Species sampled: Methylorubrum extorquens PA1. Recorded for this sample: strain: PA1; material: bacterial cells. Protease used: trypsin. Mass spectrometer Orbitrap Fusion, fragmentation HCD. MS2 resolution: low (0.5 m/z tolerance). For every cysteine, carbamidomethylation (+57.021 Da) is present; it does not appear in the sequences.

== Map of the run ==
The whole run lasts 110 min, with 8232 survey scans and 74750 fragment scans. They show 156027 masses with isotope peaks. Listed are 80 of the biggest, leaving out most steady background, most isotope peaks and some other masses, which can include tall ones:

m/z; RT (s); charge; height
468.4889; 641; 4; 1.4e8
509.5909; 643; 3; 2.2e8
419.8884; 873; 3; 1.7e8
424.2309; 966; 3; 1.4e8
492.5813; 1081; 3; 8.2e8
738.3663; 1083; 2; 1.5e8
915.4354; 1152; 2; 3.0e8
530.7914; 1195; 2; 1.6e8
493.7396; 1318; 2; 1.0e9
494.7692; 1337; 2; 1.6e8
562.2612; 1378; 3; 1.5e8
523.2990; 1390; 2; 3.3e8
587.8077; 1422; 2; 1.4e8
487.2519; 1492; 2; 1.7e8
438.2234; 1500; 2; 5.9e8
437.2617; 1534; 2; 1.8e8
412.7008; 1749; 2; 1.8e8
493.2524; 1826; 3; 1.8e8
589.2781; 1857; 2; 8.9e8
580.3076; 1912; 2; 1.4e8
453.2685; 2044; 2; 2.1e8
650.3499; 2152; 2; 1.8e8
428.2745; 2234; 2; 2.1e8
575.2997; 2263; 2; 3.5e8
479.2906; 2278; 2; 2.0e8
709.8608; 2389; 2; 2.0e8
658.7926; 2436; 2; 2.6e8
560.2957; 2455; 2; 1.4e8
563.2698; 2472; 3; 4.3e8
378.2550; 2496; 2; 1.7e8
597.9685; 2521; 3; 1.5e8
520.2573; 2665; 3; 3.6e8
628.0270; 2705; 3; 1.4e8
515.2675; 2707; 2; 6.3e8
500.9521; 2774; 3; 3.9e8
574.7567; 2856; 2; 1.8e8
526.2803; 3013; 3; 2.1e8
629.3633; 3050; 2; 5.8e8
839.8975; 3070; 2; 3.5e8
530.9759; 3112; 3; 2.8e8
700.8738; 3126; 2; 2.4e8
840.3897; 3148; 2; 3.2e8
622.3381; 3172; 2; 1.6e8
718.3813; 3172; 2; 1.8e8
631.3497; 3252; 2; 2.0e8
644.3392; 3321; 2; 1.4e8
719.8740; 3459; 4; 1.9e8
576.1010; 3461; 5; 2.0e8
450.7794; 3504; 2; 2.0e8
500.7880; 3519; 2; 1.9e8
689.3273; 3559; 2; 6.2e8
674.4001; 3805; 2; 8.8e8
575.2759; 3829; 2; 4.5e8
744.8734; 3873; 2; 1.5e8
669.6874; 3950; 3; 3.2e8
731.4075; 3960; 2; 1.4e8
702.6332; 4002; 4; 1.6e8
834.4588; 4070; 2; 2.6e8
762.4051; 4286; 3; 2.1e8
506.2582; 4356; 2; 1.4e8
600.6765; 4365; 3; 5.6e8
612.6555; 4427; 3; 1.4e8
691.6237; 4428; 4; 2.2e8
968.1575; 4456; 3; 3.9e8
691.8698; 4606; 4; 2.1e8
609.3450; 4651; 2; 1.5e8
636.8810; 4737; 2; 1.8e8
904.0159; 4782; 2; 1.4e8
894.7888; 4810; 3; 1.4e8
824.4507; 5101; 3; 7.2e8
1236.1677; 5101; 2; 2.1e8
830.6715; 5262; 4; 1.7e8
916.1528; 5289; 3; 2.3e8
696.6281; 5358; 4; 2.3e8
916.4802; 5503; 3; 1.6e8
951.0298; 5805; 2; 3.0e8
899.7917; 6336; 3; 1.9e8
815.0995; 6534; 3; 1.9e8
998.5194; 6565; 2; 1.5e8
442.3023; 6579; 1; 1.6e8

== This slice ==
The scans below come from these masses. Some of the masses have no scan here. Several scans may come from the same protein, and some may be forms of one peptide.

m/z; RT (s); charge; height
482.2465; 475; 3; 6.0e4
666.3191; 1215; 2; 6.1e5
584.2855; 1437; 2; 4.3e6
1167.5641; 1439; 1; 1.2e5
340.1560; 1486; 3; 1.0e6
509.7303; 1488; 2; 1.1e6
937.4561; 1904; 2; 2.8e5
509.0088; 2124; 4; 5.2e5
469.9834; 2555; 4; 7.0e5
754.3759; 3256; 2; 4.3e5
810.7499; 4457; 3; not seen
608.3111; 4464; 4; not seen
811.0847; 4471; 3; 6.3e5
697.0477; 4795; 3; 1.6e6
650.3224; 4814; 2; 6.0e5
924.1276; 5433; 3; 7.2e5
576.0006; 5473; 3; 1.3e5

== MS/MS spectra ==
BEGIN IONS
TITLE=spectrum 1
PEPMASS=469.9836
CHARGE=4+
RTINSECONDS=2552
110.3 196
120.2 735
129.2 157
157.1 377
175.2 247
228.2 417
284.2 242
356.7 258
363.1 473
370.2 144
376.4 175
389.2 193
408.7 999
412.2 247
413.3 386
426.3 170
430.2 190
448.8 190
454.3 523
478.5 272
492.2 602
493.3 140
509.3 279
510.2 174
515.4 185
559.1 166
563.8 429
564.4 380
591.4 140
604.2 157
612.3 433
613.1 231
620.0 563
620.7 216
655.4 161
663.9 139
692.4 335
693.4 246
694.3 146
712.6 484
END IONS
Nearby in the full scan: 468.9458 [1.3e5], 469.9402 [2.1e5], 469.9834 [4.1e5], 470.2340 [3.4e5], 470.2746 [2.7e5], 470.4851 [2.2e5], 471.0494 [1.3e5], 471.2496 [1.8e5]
Labelled peaks: 120.2 [immonium F]; 157.1 [y(1)-H2O]; 175.2 [y(1)]; 228.2 [b(2)]; 363.1 [y(3)]; 454.3 [b(4)]; 478.5 [b(9)++]; 492.2 [y(4)]; 493.3 [y(4) isotope]; 559.1 [y(10)++]; 591.4 [b(11)++]; 620.0 [b(12)++]; 663.9 [y(12)++]; 712.6 [y(13)++]
Proposed peptide: RAPEPPIHGPEGFEGMR (99%)
Source protein: Methionine aminopeptidase (map, A0AAX3WL70, Methylorubrum extorquens)

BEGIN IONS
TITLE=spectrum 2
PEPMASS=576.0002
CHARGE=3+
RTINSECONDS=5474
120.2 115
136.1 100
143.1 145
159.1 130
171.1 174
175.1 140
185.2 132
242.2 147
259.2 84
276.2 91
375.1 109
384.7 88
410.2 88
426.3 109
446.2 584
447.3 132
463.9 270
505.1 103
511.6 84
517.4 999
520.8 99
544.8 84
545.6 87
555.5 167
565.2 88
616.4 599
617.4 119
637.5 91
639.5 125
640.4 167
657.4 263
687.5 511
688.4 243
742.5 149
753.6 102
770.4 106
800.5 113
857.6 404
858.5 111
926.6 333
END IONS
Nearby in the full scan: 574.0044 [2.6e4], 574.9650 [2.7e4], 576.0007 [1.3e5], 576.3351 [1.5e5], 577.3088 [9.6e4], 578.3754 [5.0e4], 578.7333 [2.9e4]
Labelled peaks: 175.1 [y(1)]; 185.2 [b(2)]; 259.2 [y(2)-NH3 or y(5)++]; 276.2 [y(2)]; 375.1 [y(3)]; 426.3 [b(9)-H2O++]; 446.2 [y(4)]; 447.3 [y(4) isotope]; 463.9 [b(10)++]; 511.6 [b(11)-H2O++]; 517.4 [y(5)]; 616.4 [y(6)]; 617.4 [y(6) isotope]; 640.4 [b(7)-NH3]; 657.4 [b(7)]; 687.5 [y(7)]; 688.4 [y(7) isotope]; 770.4 [b(8)]; 800.5 [y(8)]; 857.6 [y(9)]; 858.5 [y(9) isotope]; 926.6 [b(10)]
Proposed peptide: LAASNAELVGLAVAAVTR (99%)
Source protein: 3-keto-5-aminohexanoate cleavage protein (TK0001_4716, A0A2N9AVC9, Methylorubrum extorquens)

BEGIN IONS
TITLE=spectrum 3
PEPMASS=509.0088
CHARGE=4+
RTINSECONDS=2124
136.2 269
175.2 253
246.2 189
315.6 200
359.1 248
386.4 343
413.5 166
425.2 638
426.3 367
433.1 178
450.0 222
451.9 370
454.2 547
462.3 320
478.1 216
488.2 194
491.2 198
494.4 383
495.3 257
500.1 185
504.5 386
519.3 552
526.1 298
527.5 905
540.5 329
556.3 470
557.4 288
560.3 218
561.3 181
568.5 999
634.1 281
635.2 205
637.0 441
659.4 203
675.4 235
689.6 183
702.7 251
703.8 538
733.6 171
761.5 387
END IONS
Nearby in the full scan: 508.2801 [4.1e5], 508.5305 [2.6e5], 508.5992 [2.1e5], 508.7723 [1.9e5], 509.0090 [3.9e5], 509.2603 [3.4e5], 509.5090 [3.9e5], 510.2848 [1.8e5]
Against scan 1, this peptide measures about 156.10 Da heavier. Recurring here: that scan's b(4), b(9)++ and y(1). Moved by the same mass, divided by the ion's charge: scan 1's y(3) to 519.3 (y(4) here), y(10)++ to 637.0 (y(11)++ here).
Labelled peaks: 175.2 [y(1)]; 425.2 [y(11)+++]; 454.2 [b(4)]; 462.3 [y(3)]; 478.1 [b(9)++]; 491.2 [y(8)++]; 504.5 [precursor-H2O++++]; 519.3 [y(4)]; 568.5 [y(10)++]; 637.0 [y(11)++]; 761.5 [b(7)]
Proposed peptide: RAPEPPIHGPEGFEGMRR (99%)
Source protein: Methionine aminopeptidase (map, A0AAX3WL70, Methylorubrum extorquens)

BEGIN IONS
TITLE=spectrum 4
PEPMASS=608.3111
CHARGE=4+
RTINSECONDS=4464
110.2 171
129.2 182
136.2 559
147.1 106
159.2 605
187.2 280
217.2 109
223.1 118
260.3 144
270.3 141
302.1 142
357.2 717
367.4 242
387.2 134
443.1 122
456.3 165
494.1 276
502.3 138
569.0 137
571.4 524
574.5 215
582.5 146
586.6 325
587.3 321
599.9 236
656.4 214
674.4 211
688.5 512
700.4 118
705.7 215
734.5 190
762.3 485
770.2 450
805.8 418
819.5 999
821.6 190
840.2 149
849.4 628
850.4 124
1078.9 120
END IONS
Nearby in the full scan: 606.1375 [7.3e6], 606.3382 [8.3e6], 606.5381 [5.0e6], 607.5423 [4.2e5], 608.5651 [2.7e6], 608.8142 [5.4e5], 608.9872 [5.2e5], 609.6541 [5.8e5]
Labelled peaks: 110.2 [immonium H]; 129.2 [y(1)-H2O]; 136.2 [immonium Y]; 147.1 [y(1)]; 260.3 [y(2)]; 357.2 [y(3)]; 456.3 [y(4)]; 571.4 [y(5)]; 574.5 [b(10)++]; 705.7 [b(12)++]; 734.5 [y(6)]; 762.3 [b(20)+++]; 770.2 [b(13)++]; 805.8 [b(14)++]; 821.6 [y(7)]; 840.2 [b(15)-H2O++]
Proposed peptide: VYHDAPTILHYVEASYDVPLK (90%)
Source protein: Methionine aminopeptidase (map, A0AAX3WL70, Methylorubrum extorquens)

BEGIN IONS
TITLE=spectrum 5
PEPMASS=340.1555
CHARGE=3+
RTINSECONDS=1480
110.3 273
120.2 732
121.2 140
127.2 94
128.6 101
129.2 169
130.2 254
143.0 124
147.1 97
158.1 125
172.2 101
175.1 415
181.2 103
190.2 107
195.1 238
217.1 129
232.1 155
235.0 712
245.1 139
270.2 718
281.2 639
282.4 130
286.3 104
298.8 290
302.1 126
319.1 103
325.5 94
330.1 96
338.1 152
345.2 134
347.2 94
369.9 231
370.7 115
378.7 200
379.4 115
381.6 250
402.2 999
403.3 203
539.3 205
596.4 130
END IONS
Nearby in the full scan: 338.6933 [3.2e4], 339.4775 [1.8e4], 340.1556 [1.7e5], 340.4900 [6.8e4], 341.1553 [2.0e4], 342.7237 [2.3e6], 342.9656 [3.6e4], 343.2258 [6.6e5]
Labelled peaks: 120.2 [immonium F]; 158.1 [y(1)-NH3]; 175.1 [y(1)]; 232.1 [y(2)]; 235.0 [a(2)]; 270.2 [y(5)++]; 298.8 [y(6)++]; 338.1 [b(6)++]; 345.2 [y(3)]; 378.7 [y(7)++]; 402.2 [y(4)]; 403.3 [y(4) isotope]; 539.3 [y(5)]; 596.4 [y(6)]
Proposed peptide: DFCGHGLGR (99%)
Source protein: Methionine aminopeptidase (map, A0AAX3WL70, Methylorubrum extorquens)

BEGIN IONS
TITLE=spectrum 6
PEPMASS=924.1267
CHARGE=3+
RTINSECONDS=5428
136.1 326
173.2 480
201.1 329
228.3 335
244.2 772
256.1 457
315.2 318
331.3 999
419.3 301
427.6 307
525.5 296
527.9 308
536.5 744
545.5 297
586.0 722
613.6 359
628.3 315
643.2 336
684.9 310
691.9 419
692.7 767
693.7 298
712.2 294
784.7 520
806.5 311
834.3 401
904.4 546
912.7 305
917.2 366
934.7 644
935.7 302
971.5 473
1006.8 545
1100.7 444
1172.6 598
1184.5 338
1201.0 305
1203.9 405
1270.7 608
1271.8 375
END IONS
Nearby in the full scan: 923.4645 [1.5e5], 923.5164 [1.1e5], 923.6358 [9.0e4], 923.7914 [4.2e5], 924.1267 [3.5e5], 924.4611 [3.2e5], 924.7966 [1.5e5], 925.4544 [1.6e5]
Labelled peaks: 136.1 [immonium Y]; 173.2 [a(2)]; 201.1 [b(2)]; 244.2 [y(2)]; 331.3 [y(3)]; 545.5 [y(5)]; 934.7 [y(8)]; 1100.7 [b(10)]; 1270.7 [b(12)]; 1271.8 [b(12) isotope]
Proposed peptide: SLSAQFEHTVAVTEDGYEIFTLSPK isolated at M+1 (90%)
Source protein: Methionine aminopeptidase (map, A0AAX3WL70, Methylorubrum extorquens)

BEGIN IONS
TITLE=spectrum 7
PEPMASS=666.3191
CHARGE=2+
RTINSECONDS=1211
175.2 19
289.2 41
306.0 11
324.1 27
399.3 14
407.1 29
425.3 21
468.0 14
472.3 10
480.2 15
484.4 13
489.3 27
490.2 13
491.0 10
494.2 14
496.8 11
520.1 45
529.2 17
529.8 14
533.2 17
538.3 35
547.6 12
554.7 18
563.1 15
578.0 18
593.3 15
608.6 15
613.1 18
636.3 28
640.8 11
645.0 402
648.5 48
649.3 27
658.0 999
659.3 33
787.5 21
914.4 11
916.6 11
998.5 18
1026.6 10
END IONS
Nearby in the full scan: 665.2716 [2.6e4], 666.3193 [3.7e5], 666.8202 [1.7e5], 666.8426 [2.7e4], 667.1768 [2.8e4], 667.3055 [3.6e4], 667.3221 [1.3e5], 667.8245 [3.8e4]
Labelled peaks: 175.2 [y(1)]; 289.2 [y(3)]; 489.3 [y(5)]; 659.3 [y(7)]; 787.5 [y(8)]
Proposed peptide: [+43.0058]-SREEQAVAEGGR (60%)
Source protein: Methionine aminopeptidase (map, A0AAX3WL70, Methylorubrum extorquens), if the peptide is right

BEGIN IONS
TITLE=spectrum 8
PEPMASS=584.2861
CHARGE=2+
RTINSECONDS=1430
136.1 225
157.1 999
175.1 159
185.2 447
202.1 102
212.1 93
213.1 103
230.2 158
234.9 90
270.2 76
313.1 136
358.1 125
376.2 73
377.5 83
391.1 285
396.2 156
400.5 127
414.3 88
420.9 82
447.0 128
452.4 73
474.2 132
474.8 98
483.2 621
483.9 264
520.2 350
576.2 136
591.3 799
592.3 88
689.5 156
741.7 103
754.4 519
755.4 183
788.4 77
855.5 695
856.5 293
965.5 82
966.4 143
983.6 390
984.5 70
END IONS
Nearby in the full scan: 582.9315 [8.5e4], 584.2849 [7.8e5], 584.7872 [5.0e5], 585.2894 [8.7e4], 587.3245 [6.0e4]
Labelled peaks: 136.1 [immonium Y]; 157.1 [a(2)]; 175.1 [y(1)]; 185.2 [b(2)]; 313.1 [b(3)]; 391.1 [y(3)]; 396.2 [b(4)-H2O]; 414.3 [b(4)]; 520.2 [y(4)]; 591.3 [y(5)]; 592.3 [y(5) isotope]; 754.4 [y(6)]; 755.4 [y(6) isotope]; 855.5 [y(7)]; 856.5 [y(7) isotope]; 965.5 [y(8)-H2O or a(9)]; 966.4 [y(8)-NH3]; 983.6 [y(8)]; 984.5 [y(8) isotope]
Proposed peptide: AIQTYAESER (99%)
Source protein: Methionine aminopeptidase (map, A0AAX3WL70, Methylorubrum extorquens)

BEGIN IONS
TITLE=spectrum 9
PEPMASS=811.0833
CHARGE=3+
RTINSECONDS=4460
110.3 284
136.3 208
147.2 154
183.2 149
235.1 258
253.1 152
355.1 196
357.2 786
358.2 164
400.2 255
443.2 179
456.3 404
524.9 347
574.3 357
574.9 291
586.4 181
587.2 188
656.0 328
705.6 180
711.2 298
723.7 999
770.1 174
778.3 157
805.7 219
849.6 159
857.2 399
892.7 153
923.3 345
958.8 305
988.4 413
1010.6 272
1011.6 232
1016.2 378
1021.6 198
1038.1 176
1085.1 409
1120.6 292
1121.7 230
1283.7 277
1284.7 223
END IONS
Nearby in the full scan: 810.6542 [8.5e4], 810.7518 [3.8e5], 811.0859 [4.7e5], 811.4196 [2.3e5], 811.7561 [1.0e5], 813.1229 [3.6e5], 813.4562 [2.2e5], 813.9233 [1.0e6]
Labelled peaks: 136.3 [immonium Y]; 147.2 [y(1)]; 235.1 [a(2)]; 357.2 [y(3)]; 358.2 [y(3) isotope]; 400.2 [b(3)]; 456.3 [y(4)]; 574.3 [b(10)++]; 586.4 [b(5)]; 656.0 [b(11)++]; 705.6 [b(12)++]; 711.2 [y(12)++]; 723.7 [y(19)+++]; 770.1 [b(13)++]; 805.7 [b(14)++]; 892.7 [y(8)]; 923.3 [y(16)++]; 958.8 [y(17)++]; 988.4 [b(17)++]; 1010.6 [b(9)]; 1016.2 [y(18)++]; 1021.6 [y(9)]; 1120.6 [y(10)]; 1121.7 [y(10) isotope]; 1283.7 [y(11)]; 1284.7 [y(11) isotope]
Proposed peptide: VYHDAPTILHYVEASYDVPLK isolated at M+1 (99%)
Source protein: Methionine aminopeptidase (map, A0AAX3WL70, Methylorubrum extorquens)

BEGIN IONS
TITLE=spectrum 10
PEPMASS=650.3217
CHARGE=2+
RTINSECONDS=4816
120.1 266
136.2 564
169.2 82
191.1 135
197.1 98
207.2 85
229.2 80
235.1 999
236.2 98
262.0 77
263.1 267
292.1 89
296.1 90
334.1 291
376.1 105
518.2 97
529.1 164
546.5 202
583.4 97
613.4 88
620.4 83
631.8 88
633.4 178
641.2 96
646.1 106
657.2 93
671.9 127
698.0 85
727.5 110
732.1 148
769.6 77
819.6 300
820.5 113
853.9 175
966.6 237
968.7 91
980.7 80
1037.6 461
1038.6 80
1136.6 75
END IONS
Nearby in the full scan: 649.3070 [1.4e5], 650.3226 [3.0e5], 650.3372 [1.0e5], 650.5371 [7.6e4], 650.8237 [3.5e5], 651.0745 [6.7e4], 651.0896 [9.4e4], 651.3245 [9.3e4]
Labelled peaks: 120.1 [immonium F]; 235.1 [a(2)]; 263.1 [b(2)]; 334.1 [b(3)]; 518.2 [y(4)]; 633.4 [y(5)]; 641.2 [precursor-H2O++]; 819.6 [y(6)]; 820.5 [y(6) isotope]; 966.6 [y(7)]; 1037.6 [y(8)]; 1038.6 [y(8) isotope]; 1136.6 [y(9)]
Proposed peptide: YVAFWDLTER (99%)
Source protein: (S)-2-haloacid dehalogenase (TK0001_2428, A0A2N9APG3, Methylorubrum extorquens)

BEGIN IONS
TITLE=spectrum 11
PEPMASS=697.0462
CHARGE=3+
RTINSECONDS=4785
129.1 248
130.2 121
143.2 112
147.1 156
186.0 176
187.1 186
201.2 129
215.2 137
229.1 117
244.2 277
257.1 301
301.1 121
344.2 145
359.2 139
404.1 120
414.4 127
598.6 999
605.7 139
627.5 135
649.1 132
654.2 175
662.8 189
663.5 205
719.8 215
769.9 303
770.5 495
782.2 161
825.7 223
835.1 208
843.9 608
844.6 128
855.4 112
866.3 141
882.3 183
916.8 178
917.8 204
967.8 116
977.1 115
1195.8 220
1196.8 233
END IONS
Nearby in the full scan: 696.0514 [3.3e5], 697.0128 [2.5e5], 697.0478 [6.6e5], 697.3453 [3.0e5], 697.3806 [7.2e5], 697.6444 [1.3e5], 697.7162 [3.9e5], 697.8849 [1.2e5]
Labelled peaks: 147.1 [y(1)]; 229.1 [a(3) or y(2)-NH3]; 257.1 [b(3)]; 404.1 [b(4)]; 414.4 [y(4)]; 598.6 [y(11)++]; 627.5 [y(6)]; 662.8 [y(12)++]; 719.8 [y(13)++]; 769.9 [y(14)++]; 843.9 [y(15)++]; 967.8 [y(9)]; 1195.8 [y(11)]
Proposed peptide: AGQFFTIEPMINLGRPAVK (99%)
Source protein: Methionine aminopeptidase (map, A0AAX3WL70, Methylorubrum extorquens)

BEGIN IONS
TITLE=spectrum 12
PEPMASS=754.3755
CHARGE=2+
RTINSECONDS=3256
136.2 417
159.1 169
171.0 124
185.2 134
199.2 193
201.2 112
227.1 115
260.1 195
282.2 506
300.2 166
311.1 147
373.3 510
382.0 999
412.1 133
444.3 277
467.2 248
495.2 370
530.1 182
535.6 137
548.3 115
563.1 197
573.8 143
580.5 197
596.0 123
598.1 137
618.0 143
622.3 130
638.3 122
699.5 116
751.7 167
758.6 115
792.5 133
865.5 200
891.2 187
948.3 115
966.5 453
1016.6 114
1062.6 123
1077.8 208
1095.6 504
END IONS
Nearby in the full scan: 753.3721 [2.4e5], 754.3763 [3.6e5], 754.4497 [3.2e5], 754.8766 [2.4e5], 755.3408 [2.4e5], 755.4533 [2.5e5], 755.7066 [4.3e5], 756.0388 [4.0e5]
Labelled peaks: 159.1 [a(2)]; 282.2 [b(3)-H2O]; 300.2 [b(3)]; 373.3 [y(4)-NH3]; 548.3 [y(11)++]; 596.0 [y(12)-H2O++]; 622.3 [y(6)]; 865.5 [y(9)]; 966.5 [y(10)]; 1095.6 [y(11)]
Proposed peptide: VSLIETGDATMTGGR (90%)
Source protein: Glucose-1-phosphate cytidylyltransferase (rfbF, A0AAX3WGY4, Methylorubrum extorquens)

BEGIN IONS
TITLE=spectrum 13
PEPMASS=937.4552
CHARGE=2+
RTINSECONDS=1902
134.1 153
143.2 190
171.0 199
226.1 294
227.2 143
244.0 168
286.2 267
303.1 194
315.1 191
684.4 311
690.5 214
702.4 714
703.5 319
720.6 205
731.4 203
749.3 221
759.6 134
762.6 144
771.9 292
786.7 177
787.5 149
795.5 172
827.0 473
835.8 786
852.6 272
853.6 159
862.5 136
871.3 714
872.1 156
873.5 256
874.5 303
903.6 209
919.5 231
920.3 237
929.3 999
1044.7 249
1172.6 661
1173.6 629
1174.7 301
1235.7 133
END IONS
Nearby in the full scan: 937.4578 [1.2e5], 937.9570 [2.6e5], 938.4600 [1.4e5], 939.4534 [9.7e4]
Labelled peaks: 134.1 [y(1)]; 143.2 [a(2)]; 286.2 [b(3)]; 315.1 [y(3)-H2O]; 702.4 [y(7)]; 703.5 [y(7) isotope]; 835.8 [b(16)++]; 852.6 [y(16)++]; 871.3 [b(17)++]; 873.5 [b(8)]; 1172.6 [b(11)]; 1235.7 [y(12)]
Proposed peptide: GLDQPKPHGLETNGPQAD (90%)
Source protein: Methionine aminopeptidase (map, A0AAX3WL70, Methylorubrum extorquens)

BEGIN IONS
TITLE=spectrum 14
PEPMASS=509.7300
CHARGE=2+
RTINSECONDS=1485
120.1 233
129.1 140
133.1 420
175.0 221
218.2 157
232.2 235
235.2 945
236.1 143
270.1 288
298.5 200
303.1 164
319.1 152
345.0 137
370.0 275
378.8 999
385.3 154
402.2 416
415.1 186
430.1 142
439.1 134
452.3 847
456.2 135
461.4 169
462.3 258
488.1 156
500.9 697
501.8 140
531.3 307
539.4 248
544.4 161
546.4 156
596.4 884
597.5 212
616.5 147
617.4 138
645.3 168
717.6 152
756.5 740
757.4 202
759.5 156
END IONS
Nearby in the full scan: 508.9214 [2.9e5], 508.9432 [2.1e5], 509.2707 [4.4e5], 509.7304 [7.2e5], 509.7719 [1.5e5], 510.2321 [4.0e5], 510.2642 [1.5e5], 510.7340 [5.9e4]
Same neutral mass as scan 5, at another charge and at about the same time. Recurring here: scan 5's y(1), y(2), y(3), y(4), y(5), y(6) and y(7)++.
Labelled peaks: 120.1 [immonium F]; 175.0 [y(1)]; 232.2 [y(2)]; 235.2 [a(2)]; 345.0 [y(3)]; 378.8 [y(7)++]; 385.3 [y(4)-NH3 or b(7)-H2O++]; 402.2 [y(4)]; 452.3 [y(8)++]; 462.3 [b(4)-H2O]; 500.9 [precursor-H2O++]; 539.4 [y(5)]; 596.4 [y(6)]; 597.5 [y(6) isotope]; 756.5 [y(7)]; 757.4 [y(7) isotope]
Proposed peptide: DFCGHGLGR (99%)
Source protein: Methionine aminopeptidase (map, A0AAX3WL70, Methylorubrum extorquens)

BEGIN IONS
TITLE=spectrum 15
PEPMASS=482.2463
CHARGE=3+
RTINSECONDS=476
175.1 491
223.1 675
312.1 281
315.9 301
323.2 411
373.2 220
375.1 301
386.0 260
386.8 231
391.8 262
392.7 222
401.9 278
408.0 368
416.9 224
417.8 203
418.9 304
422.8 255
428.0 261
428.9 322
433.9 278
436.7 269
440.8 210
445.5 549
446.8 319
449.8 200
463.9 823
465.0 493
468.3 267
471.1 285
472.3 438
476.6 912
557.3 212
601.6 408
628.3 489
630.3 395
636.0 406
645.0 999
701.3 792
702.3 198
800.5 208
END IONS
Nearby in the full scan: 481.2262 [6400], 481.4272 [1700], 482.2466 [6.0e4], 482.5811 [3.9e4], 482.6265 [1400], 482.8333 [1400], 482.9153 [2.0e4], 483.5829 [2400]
Labelled peaks: 175.1 [y(1)]; 223.1 [y(4)++]; 315.9 [b(5)++]; 323.2 [y(6)++]; 373.2 [b(3)]; 391.8 [b(7)-H2O++]; 436.7 [b(8)++]; 472.3 [y(9)++]; 476.6 [precursor-H2O+++]; 557.3 [y(5)-NH3]; 601.6 [y(11)++]; 630.3 [b(5)]; 636.0 [b(12)++]; 701.3 [b(6)]; 702.3 [b(6) isotope]; 800.5 [b(7)]
Proposed peptide: SREEQAVAEGGRR (99%)
Source protein: Methionine aminopeptidase (map, A0AAX3WL70, Methylorubrum extorquens)

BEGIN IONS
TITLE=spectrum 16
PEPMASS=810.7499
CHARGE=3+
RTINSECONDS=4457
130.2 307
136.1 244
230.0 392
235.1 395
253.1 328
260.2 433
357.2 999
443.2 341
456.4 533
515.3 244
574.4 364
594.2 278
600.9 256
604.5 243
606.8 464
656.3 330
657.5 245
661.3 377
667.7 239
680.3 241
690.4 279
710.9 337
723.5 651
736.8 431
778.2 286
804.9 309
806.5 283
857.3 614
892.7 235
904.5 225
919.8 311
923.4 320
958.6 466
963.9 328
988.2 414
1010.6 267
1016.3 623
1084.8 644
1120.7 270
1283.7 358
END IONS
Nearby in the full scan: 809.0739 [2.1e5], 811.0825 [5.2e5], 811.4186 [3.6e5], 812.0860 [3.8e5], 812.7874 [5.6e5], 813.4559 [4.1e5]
Same neutral mass as scan 4, in a different charge state and at about the same time. The peaks in common include that scan's b(10)++, y(2), y(3) and y(4).
Labelled peaks: 136.1 [immonium Y]; 235.1 [a(2)]; 260.2 [y(2)]; 357.2 [y(3)]; 456.4 [y(4)]; 515.3 [b(4)]; 574.4 [b(10)++]; 656.3 [b(11)++]; 710.9 [y(12)++]; 723.5 [y(19)+++]; 778.2 [y(20)+++]; 804.9 [precursor-H2O+++]; 892.7 [y(8)]; 923.4 [y(16)++]; 958.6 [y(17)++]; 988.2 [b(17)++]; 1010.6 [b(9)]; 1016.3 [y(18)++]; 1084.8 [y(19)++]; 1120.7 [y(10)]; 1283.7 [y(11)]
Proposed peptide: VYHDAPTILHYVEASYDVPLK (99%)
Source protein: Methionine aminopeptidase (map, A0AAX3WL70, Methylorubrum extorquens)

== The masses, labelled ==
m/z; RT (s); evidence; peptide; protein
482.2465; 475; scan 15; SREEQAVAEGGRR; map
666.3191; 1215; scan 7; [+43.0058]-SREEQAVAEGGR (uncertain); map, if the peptide is right
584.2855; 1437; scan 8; AIQTYAESER; map
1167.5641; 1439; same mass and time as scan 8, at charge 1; AIQTYAESER; map
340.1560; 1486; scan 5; DFCGHGLGR; map
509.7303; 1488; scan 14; DFCGHGLGR; map
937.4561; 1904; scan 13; GLDQPKPHGLETNGPQAD; map
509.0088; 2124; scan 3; RAPEPPIHGPEGFEGMRR; map
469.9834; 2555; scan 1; RAPEPPIHGPEGFEGMR; map
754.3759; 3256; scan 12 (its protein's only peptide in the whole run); VSLIETGDATMTGGR; rfbF (rests on one peptide)
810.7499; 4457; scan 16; VYHDAPTILHYVEASYDVPLK; map
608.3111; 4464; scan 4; VYHDAPTILHYVEASYDVPLK; map
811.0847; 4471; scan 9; VYHDAPTILHYVEASYDVPLK isolated at M+1; map
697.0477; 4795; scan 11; AGQFFTIEPMINLGRPAVK; map
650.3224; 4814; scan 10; YVAFWDLTER; (S)-2-haloacid dehalogenase (A0A2N9APG3)
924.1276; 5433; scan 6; SLSAQFEHTVAVTEDGYEIFTLSPK isolated at M+1; map
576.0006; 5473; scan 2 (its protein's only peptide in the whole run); LAASNAELVGLAVAAVTR; 3-keto-5-aminohexanoate cleavage protein (A0A2N9AVC9) (rests on one peptide)

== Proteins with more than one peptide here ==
- Scans 1, 3, 4, 5, 6, 8, 9, 11, 13, 14, 15 and 16: 9 peptides of Methionine aminopeptidase (map, A0AAX3WL70, Methylorubrum extorquens). These scans cover residues 2-31, 165-174, 180-228 and 242-284 of its 284 residues. Scan 7 may belong here too.